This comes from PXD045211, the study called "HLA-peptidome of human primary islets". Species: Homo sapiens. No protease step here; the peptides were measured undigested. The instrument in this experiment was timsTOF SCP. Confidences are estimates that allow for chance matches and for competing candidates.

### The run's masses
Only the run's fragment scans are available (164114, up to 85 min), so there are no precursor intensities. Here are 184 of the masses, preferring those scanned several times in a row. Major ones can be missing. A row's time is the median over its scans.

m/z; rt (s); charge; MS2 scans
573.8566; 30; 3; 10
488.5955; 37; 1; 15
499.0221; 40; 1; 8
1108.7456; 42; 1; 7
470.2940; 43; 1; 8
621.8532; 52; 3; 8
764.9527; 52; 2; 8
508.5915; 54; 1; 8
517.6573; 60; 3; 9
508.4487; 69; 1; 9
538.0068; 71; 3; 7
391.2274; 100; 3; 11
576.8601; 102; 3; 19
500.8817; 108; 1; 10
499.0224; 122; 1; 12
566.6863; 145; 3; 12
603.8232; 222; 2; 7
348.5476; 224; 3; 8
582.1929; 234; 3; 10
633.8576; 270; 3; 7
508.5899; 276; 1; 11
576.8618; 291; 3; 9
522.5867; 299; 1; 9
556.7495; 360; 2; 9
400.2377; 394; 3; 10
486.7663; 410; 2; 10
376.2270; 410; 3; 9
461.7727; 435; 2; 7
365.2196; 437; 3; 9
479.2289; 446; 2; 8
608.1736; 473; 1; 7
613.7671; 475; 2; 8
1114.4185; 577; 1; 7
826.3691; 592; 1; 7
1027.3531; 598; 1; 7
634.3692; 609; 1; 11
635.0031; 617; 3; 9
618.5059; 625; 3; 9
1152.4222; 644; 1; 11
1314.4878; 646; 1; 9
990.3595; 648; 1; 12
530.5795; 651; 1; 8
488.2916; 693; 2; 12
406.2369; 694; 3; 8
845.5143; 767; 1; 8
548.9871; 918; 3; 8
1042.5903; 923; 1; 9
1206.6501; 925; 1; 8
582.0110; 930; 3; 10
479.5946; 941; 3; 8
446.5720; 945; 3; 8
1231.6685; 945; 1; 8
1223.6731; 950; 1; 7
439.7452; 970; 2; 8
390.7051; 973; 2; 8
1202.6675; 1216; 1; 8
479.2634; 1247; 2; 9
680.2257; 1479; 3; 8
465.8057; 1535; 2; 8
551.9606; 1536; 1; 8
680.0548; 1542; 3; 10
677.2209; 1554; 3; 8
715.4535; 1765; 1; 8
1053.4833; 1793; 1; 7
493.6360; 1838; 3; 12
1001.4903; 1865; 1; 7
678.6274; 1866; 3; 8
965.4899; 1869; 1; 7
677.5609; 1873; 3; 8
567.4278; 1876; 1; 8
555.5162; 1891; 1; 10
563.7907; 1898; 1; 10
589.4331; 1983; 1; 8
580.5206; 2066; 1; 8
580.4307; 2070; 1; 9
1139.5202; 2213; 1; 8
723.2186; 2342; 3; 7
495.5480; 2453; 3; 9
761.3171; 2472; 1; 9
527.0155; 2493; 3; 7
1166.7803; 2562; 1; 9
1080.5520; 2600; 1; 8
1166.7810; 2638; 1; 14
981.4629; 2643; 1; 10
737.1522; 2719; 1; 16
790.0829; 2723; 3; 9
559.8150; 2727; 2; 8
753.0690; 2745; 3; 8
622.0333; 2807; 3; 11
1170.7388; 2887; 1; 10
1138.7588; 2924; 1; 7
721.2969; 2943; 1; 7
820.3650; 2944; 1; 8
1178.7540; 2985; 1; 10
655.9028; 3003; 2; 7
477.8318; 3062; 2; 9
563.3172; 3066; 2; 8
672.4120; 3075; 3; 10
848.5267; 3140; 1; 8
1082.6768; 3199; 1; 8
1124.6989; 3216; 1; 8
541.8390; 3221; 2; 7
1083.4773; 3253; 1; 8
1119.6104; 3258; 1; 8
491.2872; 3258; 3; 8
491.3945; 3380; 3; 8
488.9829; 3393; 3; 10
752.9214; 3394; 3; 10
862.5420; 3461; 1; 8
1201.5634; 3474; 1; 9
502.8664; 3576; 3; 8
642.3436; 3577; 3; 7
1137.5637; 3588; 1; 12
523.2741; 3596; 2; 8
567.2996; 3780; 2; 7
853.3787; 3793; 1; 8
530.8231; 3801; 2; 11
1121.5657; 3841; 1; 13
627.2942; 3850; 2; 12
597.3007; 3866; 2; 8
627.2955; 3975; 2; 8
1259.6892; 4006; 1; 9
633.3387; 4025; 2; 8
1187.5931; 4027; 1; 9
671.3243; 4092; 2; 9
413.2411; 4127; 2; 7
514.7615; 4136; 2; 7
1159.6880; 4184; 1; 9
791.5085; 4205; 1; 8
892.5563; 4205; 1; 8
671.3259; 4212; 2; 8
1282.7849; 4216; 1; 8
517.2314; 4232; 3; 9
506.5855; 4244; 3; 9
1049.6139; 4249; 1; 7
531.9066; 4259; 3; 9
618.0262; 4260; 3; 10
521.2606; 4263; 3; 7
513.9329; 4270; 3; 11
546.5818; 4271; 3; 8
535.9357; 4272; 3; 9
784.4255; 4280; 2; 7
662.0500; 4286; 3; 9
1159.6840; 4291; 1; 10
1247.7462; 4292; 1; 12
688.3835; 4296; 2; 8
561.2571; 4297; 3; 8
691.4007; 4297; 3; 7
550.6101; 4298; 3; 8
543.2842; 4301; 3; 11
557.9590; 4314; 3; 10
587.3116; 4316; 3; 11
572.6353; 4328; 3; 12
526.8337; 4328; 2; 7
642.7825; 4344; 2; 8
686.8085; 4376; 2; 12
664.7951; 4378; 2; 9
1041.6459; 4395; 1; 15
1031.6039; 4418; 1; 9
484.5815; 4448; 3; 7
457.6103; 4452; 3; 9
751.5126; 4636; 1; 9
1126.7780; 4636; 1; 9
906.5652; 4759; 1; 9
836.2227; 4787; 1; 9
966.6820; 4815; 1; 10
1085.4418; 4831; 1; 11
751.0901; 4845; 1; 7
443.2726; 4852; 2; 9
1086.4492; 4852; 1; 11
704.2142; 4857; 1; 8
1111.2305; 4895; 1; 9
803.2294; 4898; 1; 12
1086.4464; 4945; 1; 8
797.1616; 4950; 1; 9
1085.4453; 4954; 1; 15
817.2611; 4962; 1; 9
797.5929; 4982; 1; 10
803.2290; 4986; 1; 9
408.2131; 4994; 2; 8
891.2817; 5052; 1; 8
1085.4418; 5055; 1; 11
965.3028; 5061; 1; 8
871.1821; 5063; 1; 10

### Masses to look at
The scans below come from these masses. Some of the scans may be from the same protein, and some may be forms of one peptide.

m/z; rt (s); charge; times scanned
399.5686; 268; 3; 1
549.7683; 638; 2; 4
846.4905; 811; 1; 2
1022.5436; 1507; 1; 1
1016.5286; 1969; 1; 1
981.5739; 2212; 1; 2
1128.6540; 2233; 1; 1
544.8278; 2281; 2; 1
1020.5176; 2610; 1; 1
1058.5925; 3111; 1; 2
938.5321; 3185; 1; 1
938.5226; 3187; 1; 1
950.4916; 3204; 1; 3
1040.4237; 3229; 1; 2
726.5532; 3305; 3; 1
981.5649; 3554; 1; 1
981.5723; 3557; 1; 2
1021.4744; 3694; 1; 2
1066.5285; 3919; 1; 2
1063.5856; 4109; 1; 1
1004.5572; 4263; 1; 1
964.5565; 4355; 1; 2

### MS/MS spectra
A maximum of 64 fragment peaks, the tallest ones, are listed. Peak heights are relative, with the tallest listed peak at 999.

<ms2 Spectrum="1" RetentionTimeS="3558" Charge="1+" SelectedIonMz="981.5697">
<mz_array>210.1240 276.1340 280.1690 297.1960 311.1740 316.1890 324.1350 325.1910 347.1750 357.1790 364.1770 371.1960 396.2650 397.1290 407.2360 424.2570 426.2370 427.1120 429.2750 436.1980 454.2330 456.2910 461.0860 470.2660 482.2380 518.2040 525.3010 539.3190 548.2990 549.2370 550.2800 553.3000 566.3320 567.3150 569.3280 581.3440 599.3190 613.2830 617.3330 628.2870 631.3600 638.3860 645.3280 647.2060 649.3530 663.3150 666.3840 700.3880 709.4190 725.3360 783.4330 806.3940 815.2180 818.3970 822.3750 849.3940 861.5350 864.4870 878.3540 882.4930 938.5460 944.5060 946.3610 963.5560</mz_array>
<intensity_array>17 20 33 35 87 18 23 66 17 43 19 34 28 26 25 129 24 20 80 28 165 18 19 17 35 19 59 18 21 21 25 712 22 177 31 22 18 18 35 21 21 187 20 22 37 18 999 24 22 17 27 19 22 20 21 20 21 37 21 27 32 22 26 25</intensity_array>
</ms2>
Fragment assignments:
| m/z | ion |
|---|---|
| 316.1890 | y3 |
| 429.2750 | y4 |
| 882.4930 | y8 |
| 311.1740 | b3 |
| 424.2570 | b4 |
| 553.3000 | b5 |
| 666.3840 | b6 |
| 864.4870 | b8 |
| 407.2360 | b4-NH3 |
| 649.3530 | b6-NH3 |
| 396.2650 | a4 |
| 525.3010 | a5 |
| 638.3860 | a6 |
| 963.5560 | precursor-H2O |
| 325.1910 | internal PNL |
| 357.1790 | internal NLE |
| 454.2330 | internal PNLE |
| 470.2660 | internal NLEI |
| 567.3150 | internal PNLEI |
Best candidate: VPNLEIPTV
How sure: near certain
Source protein: RNA-binding protein 47 (RBM47, A0AV96)

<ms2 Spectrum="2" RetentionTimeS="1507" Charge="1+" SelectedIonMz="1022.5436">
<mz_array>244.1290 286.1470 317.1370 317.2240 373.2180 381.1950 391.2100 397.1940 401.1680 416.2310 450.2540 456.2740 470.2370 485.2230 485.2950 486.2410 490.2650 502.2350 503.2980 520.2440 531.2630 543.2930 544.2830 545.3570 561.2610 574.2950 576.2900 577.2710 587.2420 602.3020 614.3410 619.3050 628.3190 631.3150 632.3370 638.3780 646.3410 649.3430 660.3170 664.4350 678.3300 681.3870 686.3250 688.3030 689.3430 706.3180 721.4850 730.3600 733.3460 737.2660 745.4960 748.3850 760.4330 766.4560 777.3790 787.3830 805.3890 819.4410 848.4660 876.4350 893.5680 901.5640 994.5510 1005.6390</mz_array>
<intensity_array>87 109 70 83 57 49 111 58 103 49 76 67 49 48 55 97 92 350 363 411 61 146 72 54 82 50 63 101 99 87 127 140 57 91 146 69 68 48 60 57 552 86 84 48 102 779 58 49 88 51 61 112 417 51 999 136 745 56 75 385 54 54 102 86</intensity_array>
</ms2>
Fragment assignments:
| m/z | ion |
|---|---|
| 317.2240 | y3 |
| 503.2980 | y4 |
| 632.3370 | y5 |
| 760.4330 | y6 |
| 391.2100 | b3 |
| 520.2440 | b4 |
| 706.3180 | b5 |
| 805.3890 | b6 |
| 876.4350 | b7 |
| 485.2950 | y4-H2O |
| 614.3410 | y5-H2O |
| 502.2350 | b4-H2O |
| 688.3030 | b5-H2O |
| 787.3830 | b6-H2O |
| 678.3300 | a5 |
| 244.1290 | internal DK |
| 486.2410 | internal EWVA |
| 543.2930 | internal KEWV |
Best candidate: FDKEWVAK
How sure: near certain
Source protein: Cytochrome c oxidase subunit 4 isoform 1, mitochondrial (COX4I1, P13073)

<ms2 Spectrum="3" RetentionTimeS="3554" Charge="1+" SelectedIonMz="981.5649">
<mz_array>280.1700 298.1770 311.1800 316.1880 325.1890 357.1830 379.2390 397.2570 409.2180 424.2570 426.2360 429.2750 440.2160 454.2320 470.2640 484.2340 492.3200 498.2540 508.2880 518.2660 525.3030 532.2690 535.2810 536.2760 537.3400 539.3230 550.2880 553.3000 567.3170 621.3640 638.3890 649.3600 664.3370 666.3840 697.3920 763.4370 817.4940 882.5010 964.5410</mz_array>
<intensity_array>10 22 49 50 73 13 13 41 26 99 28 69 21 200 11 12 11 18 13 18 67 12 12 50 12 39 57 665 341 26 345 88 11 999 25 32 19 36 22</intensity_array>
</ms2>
The same precursor as scan 1 and at about the same time. Recurring here: that scan's b4, b5, b6, y3, y4 and y8.
Fragment assignments:
| m/z | ion |
|---|---|
| 316.1880 | y3 |
| 429.2750 | y4 |
| 882.5010 | y8 |
| 424.2570 | b4 |
| 553.3000 | b5 |
| 666.3840 | b6 |
| 763.4370 | b7 |
| 298.1770 | y3-H2O |
| 536.2760 | b5-NH3 |
| 649.3600 | b6-NH3 |
| 525.3030 | a5 |
| 638.3890 | a6 |
| 964.5410 | precursor-NH3 |
| 325.1890 | internal PNL |
| 357.1830 | internal NLE |
| 454.2320 | internal PNLE |
| 470.2640 | internal NLEI |
| 567.3170 | internal PNLEI |
Best candidate: VPNLEIPTV
How sure: near certain
Source protein: RNA-binding protein 47 (RBM47, A0AV96)

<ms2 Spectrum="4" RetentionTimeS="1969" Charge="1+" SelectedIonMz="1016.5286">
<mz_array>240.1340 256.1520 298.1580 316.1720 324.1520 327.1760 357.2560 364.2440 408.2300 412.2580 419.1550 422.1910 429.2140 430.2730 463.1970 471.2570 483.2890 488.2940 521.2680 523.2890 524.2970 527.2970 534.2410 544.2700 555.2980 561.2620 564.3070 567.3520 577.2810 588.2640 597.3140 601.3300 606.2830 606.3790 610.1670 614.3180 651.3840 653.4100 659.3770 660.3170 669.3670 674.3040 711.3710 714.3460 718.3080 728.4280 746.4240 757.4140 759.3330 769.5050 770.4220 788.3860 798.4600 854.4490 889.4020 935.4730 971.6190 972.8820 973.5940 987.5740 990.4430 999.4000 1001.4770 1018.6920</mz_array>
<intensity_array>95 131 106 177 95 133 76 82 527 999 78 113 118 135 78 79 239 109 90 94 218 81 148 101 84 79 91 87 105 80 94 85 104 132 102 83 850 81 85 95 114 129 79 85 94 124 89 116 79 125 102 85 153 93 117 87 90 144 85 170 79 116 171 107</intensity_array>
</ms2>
Fragment assignments:
| m/z | ion |
|---|---|
| 412.2580 | y4 |
| 483.2890 | y5 |
| 651.3840 | y7 |
| 798.4600 | y8 |
| 463.1970 | b4 |
| 534.2410 | b5 |
| 240.1340 | internal PAA |
| 316.1720 | internal FPA |
| 408.2300 | internal PAAPA |
Best candidate: SMFPAAPAPK
How sure: near certain
Source protein: RNA-binding protein 47 (RBM47, A0AV96)

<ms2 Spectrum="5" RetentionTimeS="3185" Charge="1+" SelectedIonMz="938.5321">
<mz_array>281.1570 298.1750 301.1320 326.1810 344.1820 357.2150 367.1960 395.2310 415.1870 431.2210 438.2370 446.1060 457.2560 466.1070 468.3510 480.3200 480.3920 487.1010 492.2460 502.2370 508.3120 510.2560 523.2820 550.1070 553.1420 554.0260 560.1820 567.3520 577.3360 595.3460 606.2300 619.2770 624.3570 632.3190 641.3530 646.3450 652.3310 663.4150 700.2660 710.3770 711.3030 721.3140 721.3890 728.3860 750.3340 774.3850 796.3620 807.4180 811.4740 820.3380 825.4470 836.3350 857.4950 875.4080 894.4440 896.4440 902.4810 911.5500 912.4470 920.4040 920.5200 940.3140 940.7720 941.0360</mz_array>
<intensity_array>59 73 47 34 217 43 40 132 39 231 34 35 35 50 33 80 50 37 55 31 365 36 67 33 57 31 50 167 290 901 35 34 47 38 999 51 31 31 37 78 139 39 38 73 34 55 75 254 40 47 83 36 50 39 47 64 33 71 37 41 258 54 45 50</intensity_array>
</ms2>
Fragment assignments:
| m/z | ion |
|---|---|
| 344.1820 | y3 |
| 431.2210 | y4 |
| 641.3530 | y6 |
| 728.3860 | y7 |
| 825.4470 | y8 |
| 298.1750 | b3 |
| 395.2310 | b4 |
| 508.3120 | b5 |
| 595.3460 | b6 |
| 807.4180 | b8 |
| 710.3770 | y7-H2O |
| 577.3360 | b6-H2O |
| 480.3200 | a5 |
| 567.3520 | a6 |
| 920.5200 | precursor-H2O |
| 510.2560 | internal PISPD |
Best candidate: LPSPISPDI
How sure: near certain
Source protein: SCY1-like protein 2 (SCYL2, Q6P3W7)

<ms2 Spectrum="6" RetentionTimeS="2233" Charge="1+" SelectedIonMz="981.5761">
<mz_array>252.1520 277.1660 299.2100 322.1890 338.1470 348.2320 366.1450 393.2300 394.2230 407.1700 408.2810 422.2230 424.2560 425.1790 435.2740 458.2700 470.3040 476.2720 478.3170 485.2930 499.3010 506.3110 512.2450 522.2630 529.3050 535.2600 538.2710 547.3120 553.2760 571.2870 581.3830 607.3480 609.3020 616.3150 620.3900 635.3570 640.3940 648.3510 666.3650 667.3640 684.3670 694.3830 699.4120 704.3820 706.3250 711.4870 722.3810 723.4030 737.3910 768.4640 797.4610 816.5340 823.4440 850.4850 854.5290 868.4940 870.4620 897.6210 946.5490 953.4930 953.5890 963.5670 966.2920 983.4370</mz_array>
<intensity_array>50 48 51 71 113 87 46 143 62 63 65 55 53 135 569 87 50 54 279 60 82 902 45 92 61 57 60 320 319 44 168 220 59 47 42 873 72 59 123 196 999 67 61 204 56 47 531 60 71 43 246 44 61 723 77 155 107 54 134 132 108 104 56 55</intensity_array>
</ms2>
Fragment assignments:
| m/z | ion |
|---|---|
| 476.2720 | y4 |
| 547.3120 | y5 |
| 684.3670 | y6 |
| 797.4610 | y7 |
| 868.4940 | y8 |
| 435.2740 | b4 |
| 506.3110 | b5 |
| 635.3570 | b6 |
| 722.3810 | b7 |
| 850.4850 | b8 |
| 458.2700 | y4-H2O |
| 529.3050 | y5-H2O |
| 666.3650 | y6-H2O |
| 704.3820 | b7-H2O |
| 478.3170 | a5 |
| 694.3830 | a7 |
| 963.5670 | precursor-H2O |
| 322.1890 | internal AIH |
| 338.1470 | internal HAE |
| 393.2300 | internal AIHA |
| 425.1790 | internal HAES |
Best candidate: IAIHAESKL
How sure: near certain
Source protein: Pancreatic alpha-amylase (AMY2A, P04746) (or a close relative)

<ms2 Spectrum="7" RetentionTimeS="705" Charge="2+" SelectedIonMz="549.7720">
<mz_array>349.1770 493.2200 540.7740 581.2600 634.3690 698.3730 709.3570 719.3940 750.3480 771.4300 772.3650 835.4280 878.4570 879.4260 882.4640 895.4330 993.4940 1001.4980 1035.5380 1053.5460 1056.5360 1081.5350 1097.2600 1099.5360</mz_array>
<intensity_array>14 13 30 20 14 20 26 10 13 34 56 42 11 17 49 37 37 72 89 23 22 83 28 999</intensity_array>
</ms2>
Fragment assignments:
| m/z | ion |
|---|---|
| 349.1770 | y3 |
| 719.3940 | y6 |
| 882.4640 | y7 |
| 750.3480 | b6 |
| 878.4570 | b7 |
| 993.4940 | b8 |
| 540.7740 | precursor-H2O^2 |
Best candidate: SEYEKIKDS
How sure: very likely
Source protein: Cytochrome c oxidase assembly protein COX16 homolog, mitochondrial (COX16, Q9P0S2)

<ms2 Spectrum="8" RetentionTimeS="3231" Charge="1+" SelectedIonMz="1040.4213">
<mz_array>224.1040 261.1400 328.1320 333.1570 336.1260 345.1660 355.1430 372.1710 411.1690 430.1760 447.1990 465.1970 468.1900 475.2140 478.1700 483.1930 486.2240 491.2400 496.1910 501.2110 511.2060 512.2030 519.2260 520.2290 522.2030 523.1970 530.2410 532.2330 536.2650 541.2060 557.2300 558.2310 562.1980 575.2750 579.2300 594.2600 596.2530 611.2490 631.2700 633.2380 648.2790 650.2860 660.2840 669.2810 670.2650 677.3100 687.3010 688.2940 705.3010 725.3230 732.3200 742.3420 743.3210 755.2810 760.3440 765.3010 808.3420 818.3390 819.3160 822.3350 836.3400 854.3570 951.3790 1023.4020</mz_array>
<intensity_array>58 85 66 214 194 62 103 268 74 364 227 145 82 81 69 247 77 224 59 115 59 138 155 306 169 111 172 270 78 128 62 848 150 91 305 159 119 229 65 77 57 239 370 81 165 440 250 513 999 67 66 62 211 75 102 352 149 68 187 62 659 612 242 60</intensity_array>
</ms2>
Fragment assignments:
| m/z | ion |
|---|---|
| 336.1260 | y3 |
| 483.1930 | y4 |
| 611.2490 | y5 |
| 854.3570 | y7 |
| 430.1760 | b4 |
| 558.2310 | b5 |
| 705.3010 | b6 |
| 836.3400 | b7 |
| 951.3790 | b8 |
| 541.2060 | b5-NH3 |
| 687.3010 | b6-H2O |
| 818.3390 | b7-H2O |
| 819.3160 | b7-NH3 |
| 345.1660 | a3 |
| 530.2410 | a5 |
| 677.3100 | a6 |
| 808.3420 | a7 |
| 1023.4020 | precursor-NH3 |
| 333.1570 | internal GQF |
| 372.1710 | internal WGQ |
| 501.2110 | internal EWGQ |
| 522.2030 | internal QFMD |
| 523.1970 | internal QFMD+i |
Best candidate: GEWGQFMDA
How sure: near certain
Source protein: RNA cytosine C(5)-methyltransferase NSUN2 (NSUN2, Q08J23)

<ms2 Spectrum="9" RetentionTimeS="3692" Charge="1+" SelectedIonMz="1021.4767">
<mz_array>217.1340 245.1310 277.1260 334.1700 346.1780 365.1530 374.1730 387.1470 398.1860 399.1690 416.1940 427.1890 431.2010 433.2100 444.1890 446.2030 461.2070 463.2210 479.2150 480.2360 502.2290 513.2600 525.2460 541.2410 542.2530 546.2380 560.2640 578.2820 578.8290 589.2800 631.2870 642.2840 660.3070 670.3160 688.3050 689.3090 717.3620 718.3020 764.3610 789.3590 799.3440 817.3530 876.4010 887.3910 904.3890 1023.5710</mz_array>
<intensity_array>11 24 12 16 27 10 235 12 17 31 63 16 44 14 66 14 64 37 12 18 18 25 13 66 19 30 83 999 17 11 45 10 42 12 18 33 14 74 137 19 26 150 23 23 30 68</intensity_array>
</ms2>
Fragment assignments:
| m/z | ion |
|---|---|
| 578.2820 | y5 |
| 764.3610 | y6 |
| 444.1890 | b4 |
| 541.2410 | b5 |
| 688.3050 | b6 |
| 817.3530 | b7 |
| 904.3890 | b8 |
| 463.2210 | y4-H2O |
| 799.3440 | b7-H2O |
| 416.1940 | a4 |
| 660.3070 | a6 |
| 789.3590 | a7 |
| 876.4010 | a8 |
| 217.1340 | internal PF-CO |
| 245.1310 | internal PF |
| 374.1730 | internal PFE |
| 461.2070 | internal PFES |
| 542.2530 | b5+i |
Best candidate: GEAWPFESV
How sure: near certain
Source protein: Coiled-coil domain-containing protein 9 (CCDC9, Q9Y3X0)

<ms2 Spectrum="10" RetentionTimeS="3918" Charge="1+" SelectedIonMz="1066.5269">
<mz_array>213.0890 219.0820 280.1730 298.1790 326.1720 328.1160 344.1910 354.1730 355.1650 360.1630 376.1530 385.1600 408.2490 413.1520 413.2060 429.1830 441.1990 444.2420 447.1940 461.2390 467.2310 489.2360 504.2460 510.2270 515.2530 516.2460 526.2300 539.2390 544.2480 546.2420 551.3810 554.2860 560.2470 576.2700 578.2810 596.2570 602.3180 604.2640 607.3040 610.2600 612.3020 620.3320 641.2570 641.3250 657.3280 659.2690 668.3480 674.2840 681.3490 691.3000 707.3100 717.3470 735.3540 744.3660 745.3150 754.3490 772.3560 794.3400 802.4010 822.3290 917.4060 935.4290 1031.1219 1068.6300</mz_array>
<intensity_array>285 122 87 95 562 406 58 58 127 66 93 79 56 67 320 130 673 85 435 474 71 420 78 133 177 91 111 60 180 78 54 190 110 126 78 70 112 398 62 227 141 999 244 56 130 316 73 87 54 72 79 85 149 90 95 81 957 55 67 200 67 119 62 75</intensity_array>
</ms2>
Fragment assignments:
| m/z | ion |
|---|---|
| 408.2490 | y3 |
| 620.3320 | y5 |
| 735.3540 | y6 |
| 219.0820 | b2 |
| 447.1940 | b4 |
| 544.2480 | b5 |
| 659.2690 | b6 |
| 772.3560 | b7 |
| 935.4290 | b8 |
| 602.3180 | y5-H2O |
| 717.3470 | y6-H2O |
| 429.1830 | b4-H2O |
| 526.2300 | b5-H2O |
| 641.2570 | b6-H2O |
| 754.3490 | b7-H2O |
| 917.4060 | b8-H2O |
| 516.2460 | a5 |
| 744.3660 | a7 |
| 326.1720 | internal IDP |
| 328.1160 | internal DPD |
| 360.1630 | internal MID |
| 441.1990 | internal IDPD |
| 489.2360 | internal PDIY |
Best candidate: SMIDPDIYL
How sure: near certain
Source protein: E3 ubiquitin-protein ligase UBR3 (UBR3, Q6ZT12)

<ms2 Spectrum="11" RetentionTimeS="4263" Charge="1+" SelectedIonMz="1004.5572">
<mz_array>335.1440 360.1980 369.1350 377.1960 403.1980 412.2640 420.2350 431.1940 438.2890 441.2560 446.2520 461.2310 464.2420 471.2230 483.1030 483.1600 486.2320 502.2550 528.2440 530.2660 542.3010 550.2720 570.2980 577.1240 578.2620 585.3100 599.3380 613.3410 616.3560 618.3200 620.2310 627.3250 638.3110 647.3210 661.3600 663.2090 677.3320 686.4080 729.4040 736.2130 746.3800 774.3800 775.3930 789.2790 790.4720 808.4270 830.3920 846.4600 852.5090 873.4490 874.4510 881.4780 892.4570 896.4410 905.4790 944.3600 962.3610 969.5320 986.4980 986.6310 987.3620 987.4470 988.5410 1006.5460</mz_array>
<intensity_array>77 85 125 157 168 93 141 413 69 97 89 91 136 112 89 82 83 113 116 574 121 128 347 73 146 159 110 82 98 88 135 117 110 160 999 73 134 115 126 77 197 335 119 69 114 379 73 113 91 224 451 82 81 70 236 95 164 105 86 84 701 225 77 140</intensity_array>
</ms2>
Fragment assignments:
| m/z | ion |
|---|---|
| 661.3600 | y6 |
| 808.4270 | y7 |
| 905.4790 | y8 |
| 441.2560 | b4 |
| 570.2980 | b5 |
| 627.3250 | b6 |
| 774.3800 | b7 |
| 873.4490 | b8 |
| 542.3010 | a5 |
| 431.1940 | internal FPEG |
| 471.2230 | internal PFPE |
| 528.2440 | internal PFPEG |
| 530.2660 | internal PEGFV |
| 775.3930 | b7+i |
Best candidate: VPFPEGFVI
How sure: near certain
Source protein: RNA cytosine C(5)-methyltransferase NSUN2 (NSUN2, Q08J23)

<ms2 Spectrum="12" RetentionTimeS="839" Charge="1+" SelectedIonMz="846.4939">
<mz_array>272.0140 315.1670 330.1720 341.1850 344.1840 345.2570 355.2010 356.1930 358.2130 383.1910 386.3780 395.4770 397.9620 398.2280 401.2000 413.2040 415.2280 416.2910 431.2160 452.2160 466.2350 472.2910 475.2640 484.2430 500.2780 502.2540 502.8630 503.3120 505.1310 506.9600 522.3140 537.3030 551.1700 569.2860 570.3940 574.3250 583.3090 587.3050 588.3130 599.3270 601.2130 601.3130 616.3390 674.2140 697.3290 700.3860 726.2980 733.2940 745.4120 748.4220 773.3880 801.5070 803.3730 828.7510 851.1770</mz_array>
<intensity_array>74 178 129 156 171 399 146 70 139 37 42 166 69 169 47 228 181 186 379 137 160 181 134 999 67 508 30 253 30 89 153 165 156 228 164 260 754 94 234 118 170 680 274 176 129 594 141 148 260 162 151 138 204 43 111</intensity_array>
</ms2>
Fragment assignments:
| m/z | ion |
|---|---|
| 345.2570 | y3 |
| 416.2910 | y4 |
| 503.3120 | y5 |
| 344.1840 | b3 |
| 431.2160 | b4 |
| 502.2540 | b5 |
| 601.3130 | b6 |
| 700.3860 | b7 |
| 413.2040 | b4-H2O |
| 484.2430 | b5-H2O |
| 583.3090 | b6-H2O |
| 330.1720 | internal LES |
| 401.2000 | internal LESA |
Best candidate: TLESAVVK
How sure: very likely
Source protein: Protein prune homolog 2 (PRUNE2, Q8WUY3)

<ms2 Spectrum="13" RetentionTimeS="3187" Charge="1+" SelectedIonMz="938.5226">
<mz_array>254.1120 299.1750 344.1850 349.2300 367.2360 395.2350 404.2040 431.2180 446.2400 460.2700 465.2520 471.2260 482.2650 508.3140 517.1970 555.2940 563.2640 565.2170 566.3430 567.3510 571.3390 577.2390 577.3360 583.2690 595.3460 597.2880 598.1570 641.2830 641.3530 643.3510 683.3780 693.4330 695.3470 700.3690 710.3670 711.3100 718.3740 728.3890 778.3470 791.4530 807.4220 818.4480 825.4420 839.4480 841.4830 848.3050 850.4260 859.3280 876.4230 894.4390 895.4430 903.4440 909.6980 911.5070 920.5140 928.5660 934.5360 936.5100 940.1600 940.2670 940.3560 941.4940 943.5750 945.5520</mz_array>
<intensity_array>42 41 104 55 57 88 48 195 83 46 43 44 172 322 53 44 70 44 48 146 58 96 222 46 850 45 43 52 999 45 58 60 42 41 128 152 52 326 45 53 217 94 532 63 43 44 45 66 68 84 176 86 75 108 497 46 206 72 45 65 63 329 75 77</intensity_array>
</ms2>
The same precursor as scan 5 and at about the same time. Recurring here: that scan's b5, b6, b8, y3, y4, y6, y7 and y8.
Fragment assignments:
| m/z | ion |
|---|---|
| 344.1850 | y3 |
| 431.2180 | y4 |
| 641.3530 | y6 |
| 728.3890 | y7 |
| 825.4420 | y8 |
| 395.2350 | b4 |
| 508.3140 | b5 |
| 595.3460 | b6 |
| 807.4220 | b8 |
| 710.3670 | y7-H2O |
| 577.3360 | b6-H2O |
| 367.2360 | a4 |
| 567.3510 | a6 |
| 920.5140 | precursor-H2O |
| 482.2650 | internal PSPIS |
Best candidate: LPSPISPDI
How sure: near certain
Source protein: SCY1-like protein 2 (SCYL2, Q6P3W7)

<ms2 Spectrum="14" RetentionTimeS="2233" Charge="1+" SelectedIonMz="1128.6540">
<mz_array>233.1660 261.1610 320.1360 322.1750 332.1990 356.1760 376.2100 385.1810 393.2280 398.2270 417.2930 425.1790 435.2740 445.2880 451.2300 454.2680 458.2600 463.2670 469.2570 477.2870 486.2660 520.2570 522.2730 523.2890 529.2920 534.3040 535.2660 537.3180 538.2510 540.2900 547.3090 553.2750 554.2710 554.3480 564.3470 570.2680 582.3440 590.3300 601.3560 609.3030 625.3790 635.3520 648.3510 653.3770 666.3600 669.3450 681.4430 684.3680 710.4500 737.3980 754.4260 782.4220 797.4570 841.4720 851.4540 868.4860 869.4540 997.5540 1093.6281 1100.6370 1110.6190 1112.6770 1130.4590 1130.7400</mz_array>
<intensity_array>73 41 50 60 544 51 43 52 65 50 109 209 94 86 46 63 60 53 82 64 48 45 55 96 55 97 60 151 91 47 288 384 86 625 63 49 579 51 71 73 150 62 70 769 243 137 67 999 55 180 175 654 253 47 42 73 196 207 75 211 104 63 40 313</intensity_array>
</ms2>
Against scan 6, this peptide measures about 147.08 Da heavier. Recurring here: scan 6's y5, y6, y7 and y8. Moved by the same mass: scan 6's b4 to 582.3440 (b5 here), b5 to 653.3770 (b6 here), b6 to 782.4220 (b7 here), b7 to 869.4540 (b8 here), b8 to 997.5540 (b9 here).
Fragment assignments:
| m/z | ion |
|---|---|
| 547.3090 | y5 |
| 684.3680 | y6 |
| 797.4570 | y7 |
| 868.4860 | y8 |
| 261.1610 | b2 |
| 332.1990 | b3 |
| 445.2880 | b4 |
| 582.3440 | b5 |
| 653.3770 | b6 |
| 782.4220 | b7 |
| 869.4540 | b8 |
| 997.5540 | b9 |
| 458.2600 | y4-H2O |
| 529.2920 | y5-H2O |
| 666.3600 | y6-H2O |
| 851.4540 | b8-H2O |
| 233.1660 | a2 |
| 417.2930 | a4 |
| 554.3480 | a5 |
| 625.3790 | a6 |
| 754.4260 | a7 |
| 841.4720 | a8 |
| 1110.6190 | precursor-H2O |
| 393.2280 | internal AIHA |
| 425.1790 | internal HAES |
| 435.2740 | internal IAIH |
| 451.2300 | internal IHAE |
Best candidate: FIAIHAESKL
How sure: near certain
Source protein: Pancreatic alpha-amylase (AMY2A, P04746) (or a close relative)

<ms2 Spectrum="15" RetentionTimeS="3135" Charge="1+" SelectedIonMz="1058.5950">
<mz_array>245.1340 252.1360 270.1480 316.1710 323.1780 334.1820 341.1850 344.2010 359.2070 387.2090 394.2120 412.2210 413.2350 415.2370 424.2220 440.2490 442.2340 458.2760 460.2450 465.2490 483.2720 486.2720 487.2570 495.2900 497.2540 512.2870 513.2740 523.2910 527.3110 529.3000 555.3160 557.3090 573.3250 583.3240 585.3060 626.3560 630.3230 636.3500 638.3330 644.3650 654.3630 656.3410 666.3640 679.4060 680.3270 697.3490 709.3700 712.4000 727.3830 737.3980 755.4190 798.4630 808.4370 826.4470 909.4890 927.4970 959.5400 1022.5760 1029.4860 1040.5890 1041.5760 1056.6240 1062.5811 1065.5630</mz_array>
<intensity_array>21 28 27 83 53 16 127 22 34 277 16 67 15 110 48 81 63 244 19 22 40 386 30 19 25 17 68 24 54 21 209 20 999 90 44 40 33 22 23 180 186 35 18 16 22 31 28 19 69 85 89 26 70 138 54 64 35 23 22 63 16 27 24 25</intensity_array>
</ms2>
Fragment assignments:
| m/z | ion |
|---|---|
| 573.3250 | y6 |
| 644.3650 | y7 |
| 344.2010 | b3 |
| 415.2370 | b4 |
| 486.2720 | b5 |
| 583.3240 | b6 |
| 654.3630 | b7 |
| 755.4190 | b8 |
| 826.4470 | b9 |
| 927.4970 | b10 |
| 555.3160 | y6-H2O |
| 626.3560 | y7-H2O |
| 636.3500 | b7-H2O |
| 737.3980 | b8-H2O |
| 808.4370 | b9-H2O |
| 909.4890 | b10-H2O |
| 458.2760 | a5 |
| 798.4630 | a9 |
| 1040.5890 | precursor-H2O |
| 1041.5760 | precursor-NH3 |
| 245.1340 | internal PF |
| 252.1360 | internal PAT-H2O |
| 270.1480 | internal PAT |
| 316.1710 | internal PFA |
| 341.1850 | internal APAT |
| 387.2090 | internal PFAA |
| 442.2340 | internal PATAT |
Best candidate: VPFAAPATATI
How sure: near certain
Source protein: RNA-binding protein 47 (RBM47, A0AV96)

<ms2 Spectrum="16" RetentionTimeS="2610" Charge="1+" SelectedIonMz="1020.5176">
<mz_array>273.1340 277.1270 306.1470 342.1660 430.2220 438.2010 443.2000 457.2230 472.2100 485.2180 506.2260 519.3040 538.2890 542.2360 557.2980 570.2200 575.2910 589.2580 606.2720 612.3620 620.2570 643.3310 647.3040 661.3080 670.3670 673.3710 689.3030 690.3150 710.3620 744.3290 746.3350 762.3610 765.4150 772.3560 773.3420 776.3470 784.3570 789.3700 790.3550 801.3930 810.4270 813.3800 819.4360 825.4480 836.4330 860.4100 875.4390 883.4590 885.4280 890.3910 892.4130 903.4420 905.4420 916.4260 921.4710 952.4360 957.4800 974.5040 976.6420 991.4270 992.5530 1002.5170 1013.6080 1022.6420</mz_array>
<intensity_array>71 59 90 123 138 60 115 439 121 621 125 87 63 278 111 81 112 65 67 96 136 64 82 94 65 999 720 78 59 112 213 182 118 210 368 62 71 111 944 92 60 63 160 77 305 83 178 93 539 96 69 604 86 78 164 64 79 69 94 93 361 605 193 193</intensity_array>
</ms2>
Fragment assignments:
| m/z | ion |
|---|---|
| 673.3710 | y6 |
| 836.4330 | y7 |
| 485.2180 | b4 |
| 542.2360 | b5 |
| 689.3030 | b6 |
| 790.3550 | b7 |
| 903.4420 | b8 |
| 772.3560 | b7-H2O |
| 885.4280 | b8-H2O |
| 457.2230 | a4 |
| 661.3080 | a6 |
| 762.3610 | a7 |
| 875.4390 | a8 |
| 1002.5170 | precursor-H2O |
| 306.1470 | internal GFT |
| 443.2000 | internal HGFT |
| 690.3150 | b6+i |
Best candidate: SPYHGFTIV
How sure: near certain
Source protein: mRNA-decapping enzyme 1A (DCP1A, Q9NPI6)

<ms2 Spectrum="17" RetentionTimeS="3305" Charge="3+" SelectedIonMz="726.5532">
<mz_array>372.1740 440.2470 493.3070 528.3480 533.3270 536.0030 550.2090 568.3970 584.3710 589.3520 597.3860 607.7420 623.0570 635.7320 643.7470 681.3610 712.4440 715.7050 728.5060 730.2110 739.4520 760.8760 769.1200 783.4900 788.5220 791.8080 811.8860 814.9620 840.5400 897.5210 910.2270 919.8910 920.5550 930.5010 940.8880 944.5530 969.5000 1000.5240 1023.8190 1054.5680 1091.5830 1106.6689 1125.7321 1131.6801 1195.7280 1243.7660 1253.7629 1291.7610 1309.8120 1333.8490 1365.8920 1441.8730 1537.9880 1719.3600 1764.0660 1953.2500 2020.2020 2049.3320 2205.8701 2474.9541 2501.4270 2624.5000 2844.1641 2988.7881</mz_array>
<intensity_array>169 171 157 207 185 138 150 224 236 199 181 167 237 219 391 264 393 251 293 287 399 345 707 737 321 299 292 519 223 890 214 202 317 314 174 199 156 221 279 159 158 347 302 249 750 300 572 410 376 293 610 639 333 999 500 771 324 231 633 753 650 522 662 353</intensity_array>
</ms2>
Fragment assignments: none made
Best candidate: unassigned

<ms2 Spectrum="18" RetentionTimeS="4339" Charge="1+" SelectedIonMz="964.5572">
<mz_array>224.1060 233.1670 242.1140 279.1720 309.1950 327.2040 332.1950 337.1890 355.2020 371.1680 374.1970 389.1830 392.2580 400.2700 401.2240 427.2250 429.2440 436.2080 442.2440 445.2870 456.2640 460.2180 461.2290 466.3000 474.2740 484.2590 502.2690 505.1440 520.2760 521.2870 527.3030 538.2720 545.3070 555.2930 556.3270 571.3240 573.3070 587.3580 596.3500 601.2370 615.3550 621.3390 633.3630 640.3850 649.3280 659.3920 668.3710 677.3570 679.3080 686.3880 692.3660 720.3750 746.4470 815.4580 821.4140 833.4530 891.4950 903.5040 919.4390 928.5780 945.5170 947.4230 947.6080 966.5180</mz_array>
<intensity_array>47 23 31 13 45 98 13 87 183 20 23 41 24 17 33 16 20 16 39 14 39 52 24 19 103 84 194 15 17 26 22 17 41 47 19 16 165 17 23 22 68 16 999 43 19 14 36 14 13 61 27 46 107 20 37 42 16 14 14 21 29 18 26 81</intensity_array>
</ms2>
Fragment assignments:
| m/z | ion |
|---|---|
| 279.1720 | y2 |
| 392.2580 | y3 |
| 633.3630 | y6 |
| 746.4470 | y7 |
| 332.1950 | b3 |
| 429.2440 | b4 |
| 573.3070 | b6 |
| 686.3880 | b7 |
| 833.4530 | b8 |
| 615.3550 | y6-H2O |
| 555.2930 | b6-H2O |
| 668.3710 | b7-H2O |
| 815.4580 | b8-H2O |
| 545.3070 | a6 |
| 224.1060 | internal PGS-H2O |
| 242.1140 | internal PGS |
| 355.2020 | internal IPGS |
| 502.2690 | internal PGSIF |
Best candidate: FAIPGSIFL
How sure: near certain
Source protein: Transmembrane protein 41B (TMEM41B, Q5BJD5)

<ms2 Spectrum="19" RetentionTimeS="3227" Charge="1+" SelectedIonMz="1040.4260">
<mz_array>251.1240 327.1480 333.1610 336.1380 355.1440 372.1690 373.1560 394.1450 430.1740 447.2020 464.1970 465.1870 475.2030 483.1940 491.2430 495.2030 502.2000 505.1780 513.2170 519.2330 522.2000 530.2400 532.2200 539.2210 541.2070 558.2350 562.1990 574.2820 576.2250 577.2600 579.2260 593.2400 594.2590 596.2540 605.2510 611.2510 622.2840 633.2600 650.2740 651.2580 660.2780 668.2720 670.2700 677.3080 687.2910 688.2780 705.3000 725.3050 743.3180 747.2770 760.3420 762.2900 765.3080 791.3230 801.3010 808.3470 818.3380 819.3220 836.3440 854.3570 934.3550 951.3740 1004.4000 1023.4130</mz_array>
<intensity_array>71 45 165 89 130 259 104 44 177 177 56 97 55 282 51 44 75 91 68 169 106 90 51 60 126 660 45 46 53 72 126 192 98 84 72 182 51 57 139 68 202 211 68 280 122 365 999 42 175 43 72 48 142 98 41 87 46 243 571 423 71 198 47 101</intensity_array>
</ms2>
Same precursor as scan 8 and at about the same time. Shared peaks include scan 8's b4, b5, b6, b7, b8, y4, y5 and y7.
Fragment assignments:
| m/z | ion |
|---|---|
| 483.1940 | y4 |
| 611.2510 | y5 |
| 668.2720 | y6 |
| 854.3570 | y7 |
| 373.1560 | b3 |
| 430.1740 | b4 |
| 558.2350 | b5 |
| 705.3000 | b6 |
| 836.3440 | b7 |
| 951.3740 | b8 |
| 465.1870 | y4-H2O |
| 593.2400 | y5-H2O |
| 541.2070 | b5-NH3 |
| 687.2910 | b6-H2O |
| 688.2780 | b6-NH3 |
| 818.3380 | b7-H2O |
| 819.3220 | b7-NH3 |
| 934.3550 | b8-NH3 |
| 530.2400 | a5 |
| 677.3080 | a6 |
| 808.3470 | a7 |
| 333.1610 | internal GQF |
| 372.1690 | internal WGQ |
| 394.1450 | internal FMD |
| 464.1970 | internal GQFM |
| 519.2330 | internal WGQF |
| 522.2000 | internal QFMD |
Best candidate: GEWGQFMDA
How sure: near certain
Source protein: RNA cytosine C(5)-methyltransferase NSUN2 (NSUN2, Q08J23)

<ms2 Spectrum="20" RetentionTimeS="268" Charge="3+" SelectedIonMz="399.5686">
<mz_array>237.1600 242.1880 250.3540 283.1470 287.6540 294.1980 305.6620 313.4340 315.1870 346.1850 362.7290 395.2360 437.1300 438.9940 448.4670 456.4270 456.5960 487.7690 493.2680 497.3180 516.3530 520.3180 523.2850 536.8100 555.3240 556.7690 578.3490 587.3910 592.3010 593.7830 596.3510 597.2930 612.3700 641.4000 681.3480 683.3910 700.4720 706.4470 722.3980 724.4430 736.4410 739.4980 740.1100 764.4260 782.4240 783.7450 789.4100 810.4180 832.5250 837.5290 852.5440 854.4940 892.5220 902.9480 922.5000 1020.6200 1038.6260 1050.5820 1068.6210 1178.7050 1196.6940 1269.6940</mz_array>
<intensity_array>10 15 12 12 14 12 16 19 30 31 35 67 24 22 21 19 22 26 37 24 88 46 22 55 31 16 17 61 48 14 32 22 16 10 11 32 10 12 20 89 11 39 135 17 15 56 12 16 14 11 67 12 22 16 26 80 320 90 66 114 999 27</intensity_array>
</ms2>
Fragment assignments:
| m/z | ion |
|---|---|
| 516.3530 | y5 |
| 587.3910 | y6 |
| 294.1980 | y6^2 |
| 724.4430 | y7 |
| 362.7290 | y7^2 |
| 852.5440 | y8 |
| 1038.6260 | y9 |
| 305.6620 | b5^2 |
| 681.3480 | b6 |
| 922.5000 | b9 |
| 1050.5820 | b10 |
| 592.3010 | b5-H2O |
| 1196.6940 | precursor |
| 523.2850 | internal AWKH |
Best candidate: SAWKHAGALKK
How sure: near certain
Source protein: E3 ubiquitin-protein ligase UBR3 (UBR3, Q6ZT12)

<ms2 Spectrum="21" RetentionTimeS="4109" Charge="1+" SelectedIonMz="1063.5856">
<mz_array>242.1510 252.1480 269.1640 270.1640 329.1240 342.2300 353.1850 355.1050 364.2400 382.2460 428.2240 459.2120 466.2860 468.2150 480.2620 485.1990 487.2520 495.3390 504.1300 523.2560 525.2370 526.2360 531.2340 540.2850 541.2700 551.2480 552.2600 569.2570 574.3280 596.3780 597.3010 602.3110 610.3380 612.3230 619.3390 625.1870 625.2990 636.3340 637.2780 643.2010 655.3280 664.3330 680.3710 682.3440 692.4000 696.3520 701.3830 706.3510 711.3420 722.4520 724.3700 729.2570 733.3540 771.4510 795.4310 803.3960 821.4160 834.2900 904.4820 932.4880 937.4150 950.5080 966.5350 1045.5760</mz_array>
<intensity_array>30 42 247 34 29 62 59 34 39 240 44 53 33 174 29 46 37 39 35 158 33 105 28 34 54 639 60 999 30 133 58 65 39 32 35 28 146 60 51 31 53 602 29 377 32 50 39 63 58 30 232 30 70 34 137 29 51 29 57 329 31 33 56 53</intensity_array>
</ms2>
Fragment assignments:
| m/z | ion |
|---|---|
| 269.1640 | y2 |
| 382.2460 | y3 |
| 495.3390 | y4 |
| 596.3780 | y5 |
| 353.1850 | b3 |
| 468.2150 | b4 |
| 569.2570 | b5 |
| 682.3440 | b6 |
| 795.4310 | b7 |
| 932.4880 | b8 |
| 364.2400 | y3-H2O |
| 551.2480 | b5-H2O |
| 664.3330 | b6-H2O |
| 541.2700 | a5 |
| 904.4820 | a8 |
| 1045.5760 | precursor-H2O |
| 242.1510 | internal LQ |
| 270.1640 | y2+i |
| 552.2600 | b5-H2O+i |
Best candidate: (pyro)-QLQDTLIHL
How sure: near certain
Source protein: mRNA-decapping enzyme 1A (DCP1A, Q9NPI6)

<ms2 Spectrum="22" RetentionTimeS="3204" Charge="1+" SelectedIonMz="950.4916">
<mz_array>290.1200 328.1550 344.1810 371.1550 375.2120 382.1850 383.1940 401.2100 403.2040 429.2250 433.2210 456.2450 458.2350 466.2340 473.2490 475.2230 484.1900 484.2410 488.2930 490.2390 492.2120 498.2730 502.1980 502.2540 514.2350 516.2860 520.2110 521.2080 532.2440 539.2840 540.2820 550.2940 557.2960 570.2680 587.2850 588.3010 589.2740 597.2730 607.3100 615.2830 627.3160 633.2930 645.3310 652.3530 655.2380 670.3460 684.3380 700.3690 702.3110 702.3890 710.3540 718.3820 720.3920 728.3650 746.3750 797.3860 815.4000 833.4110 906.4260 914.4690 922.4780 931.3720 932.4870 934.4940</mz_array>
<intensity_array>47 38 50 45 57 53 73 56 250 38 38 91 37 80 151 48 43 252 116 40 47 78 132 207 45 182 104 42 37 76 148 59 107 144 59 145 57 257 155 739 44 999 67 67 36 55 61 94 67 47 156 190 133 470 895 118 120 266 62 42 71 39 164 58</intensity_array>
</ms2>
Fragment assignments:
| m/z | ion |
|---|---|
| 550.2940 | y5 |
| 607.3100 | y6 |
| 720.3920 | y7 |
| 344.1810 | b3 |
| 401.2100 | b4 |
| 502.2540 | b5 |
| 633.2930 | b6 |
| 746.3750 | b7 |
| 833.4110 | b8 |
| 702.3890 | y7-H2O |
| 383.1940 | b4-H2O |
| 484.2410 | b5-H2O |
| 615.2830 | b6-H2O |
| 728.3650 | b7-H2O |
| 815.4000 | b8-H2O |
| 718.3820 | a7 |
| 932.4870 | precursor-H2O |
| 290.1200 | internal GTM |
| 403.2040 | internal IGTM |
Best candidate: TEIGTMISV
How sure: near certain
Source protein: Protein PRRC2C (PRRC2C, Q9Y520)

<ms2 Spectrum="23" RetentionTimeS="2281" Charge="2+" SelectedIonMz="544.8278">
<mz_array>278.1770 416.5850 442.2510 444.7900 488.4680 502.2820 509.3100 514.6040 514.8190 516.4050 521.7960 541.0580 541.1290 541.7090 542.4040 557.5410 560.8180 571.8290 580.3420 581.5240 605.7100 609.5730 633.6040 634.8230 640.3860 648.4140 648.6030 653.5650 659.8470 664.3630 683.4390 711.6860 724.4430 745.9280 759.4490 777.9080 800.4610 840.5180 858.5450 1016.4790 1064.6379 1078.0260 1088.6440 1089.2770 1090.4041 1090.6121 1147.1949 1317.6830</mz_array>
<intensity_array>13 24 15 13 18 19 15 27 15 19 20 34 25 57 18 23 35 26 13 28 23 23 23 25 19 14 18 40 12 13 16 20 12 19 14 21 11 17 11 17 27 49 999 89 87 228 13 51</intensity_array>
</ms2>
Fragment assignments: none made
Best candidate: unassigned

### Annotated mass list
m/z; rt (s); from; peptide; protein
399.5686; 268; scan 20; SAWKHAGALKK; UBR3
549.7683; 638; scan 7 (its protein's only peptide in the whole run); SEYEKIKDS; COX16 (rests on one peptide)
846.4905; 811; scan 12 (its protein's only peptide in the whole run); TLESAVVK; PRUNE2 (rests on one peptide)
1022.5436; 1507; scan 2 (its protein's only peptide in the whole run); FDKEWVAK; COX4I1 (rests on one peptide)
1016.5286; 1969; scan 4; SMFPAAPAPK; RBM47
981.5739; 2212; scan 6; IAIHAESKL; AMY2A (or a close relative)
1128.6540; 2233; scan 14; FIAIHAESKL; AMY2A (or a close relative)
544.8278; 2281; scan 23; not assigned; -
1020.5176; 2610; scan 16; SPYHGFTIV; DCP1A
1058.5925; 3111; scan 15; VPFAAPATATI; RBM47
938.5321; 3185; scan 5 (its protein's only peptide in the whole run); LPSPISPDI; SCYL2 (rests on one peptide)
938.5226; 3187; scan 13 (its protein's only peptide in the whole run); LPSPISPDI; SCYL2 (rests on one peptide)
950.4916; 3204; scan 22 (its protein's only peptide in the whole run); TEIGTMISV; PRRC2C (rests on one peptide)
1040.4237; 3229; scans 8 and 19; GEWGQFMDA; NSUN2
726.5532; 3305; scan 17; not assigned; -
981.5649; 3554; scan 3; VPNLEIPTV; RBM47
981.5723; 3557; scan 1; VPNLEIPTV; RBM47
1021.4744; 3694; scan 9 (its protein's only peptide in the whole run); GEAWPFESV; CCDC9 (rests on one peptide)
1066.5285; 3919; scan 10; SMIDPDIYL; UBR3
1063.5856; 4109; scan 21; (pyro)-QLQDTLIHL; DCP1A
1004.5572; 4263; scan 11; VPFPEGFVI; NSUN2
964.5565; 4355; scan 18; FAIPGSIFL; TMEM41B

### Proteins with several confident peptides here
- Scans 1, 3, 4 and 15: 3 peptides of RNA-binding protein 47 (RBM47, A0AV96). These scans cover residues 426-434, 454-463 and 542-552 of its 593 residues.
- Scans 6 and 14: 2 peptides of Pancreatic alpha-amylase (AMY2A, P04746). These scans cover residues 502-511 of its 511 residues. Each could also come from a close relative.
- Scans 8, 11 and 19: 2 peptides of RNA cytosine C(5)-methyltransferase NSUN2 (NSUN2, Q08J23). These scans cover residues 61-69 and 204-212 of its 767 residues.
- Scans 10 and 20: 2 peptides of E3 ubiquitin-protein ligase UBR3 (UBR3, Q6ZT12). These scans cover residues 707-715 and 1585-1595 of its 1888 residues.
- Scans 16 and 21: 2 peptides of mRNA-decapping enzyme 1A (DCP1A, Q9NPI6). These scans cover residues 62-70 and 546-554 of its 582 residues.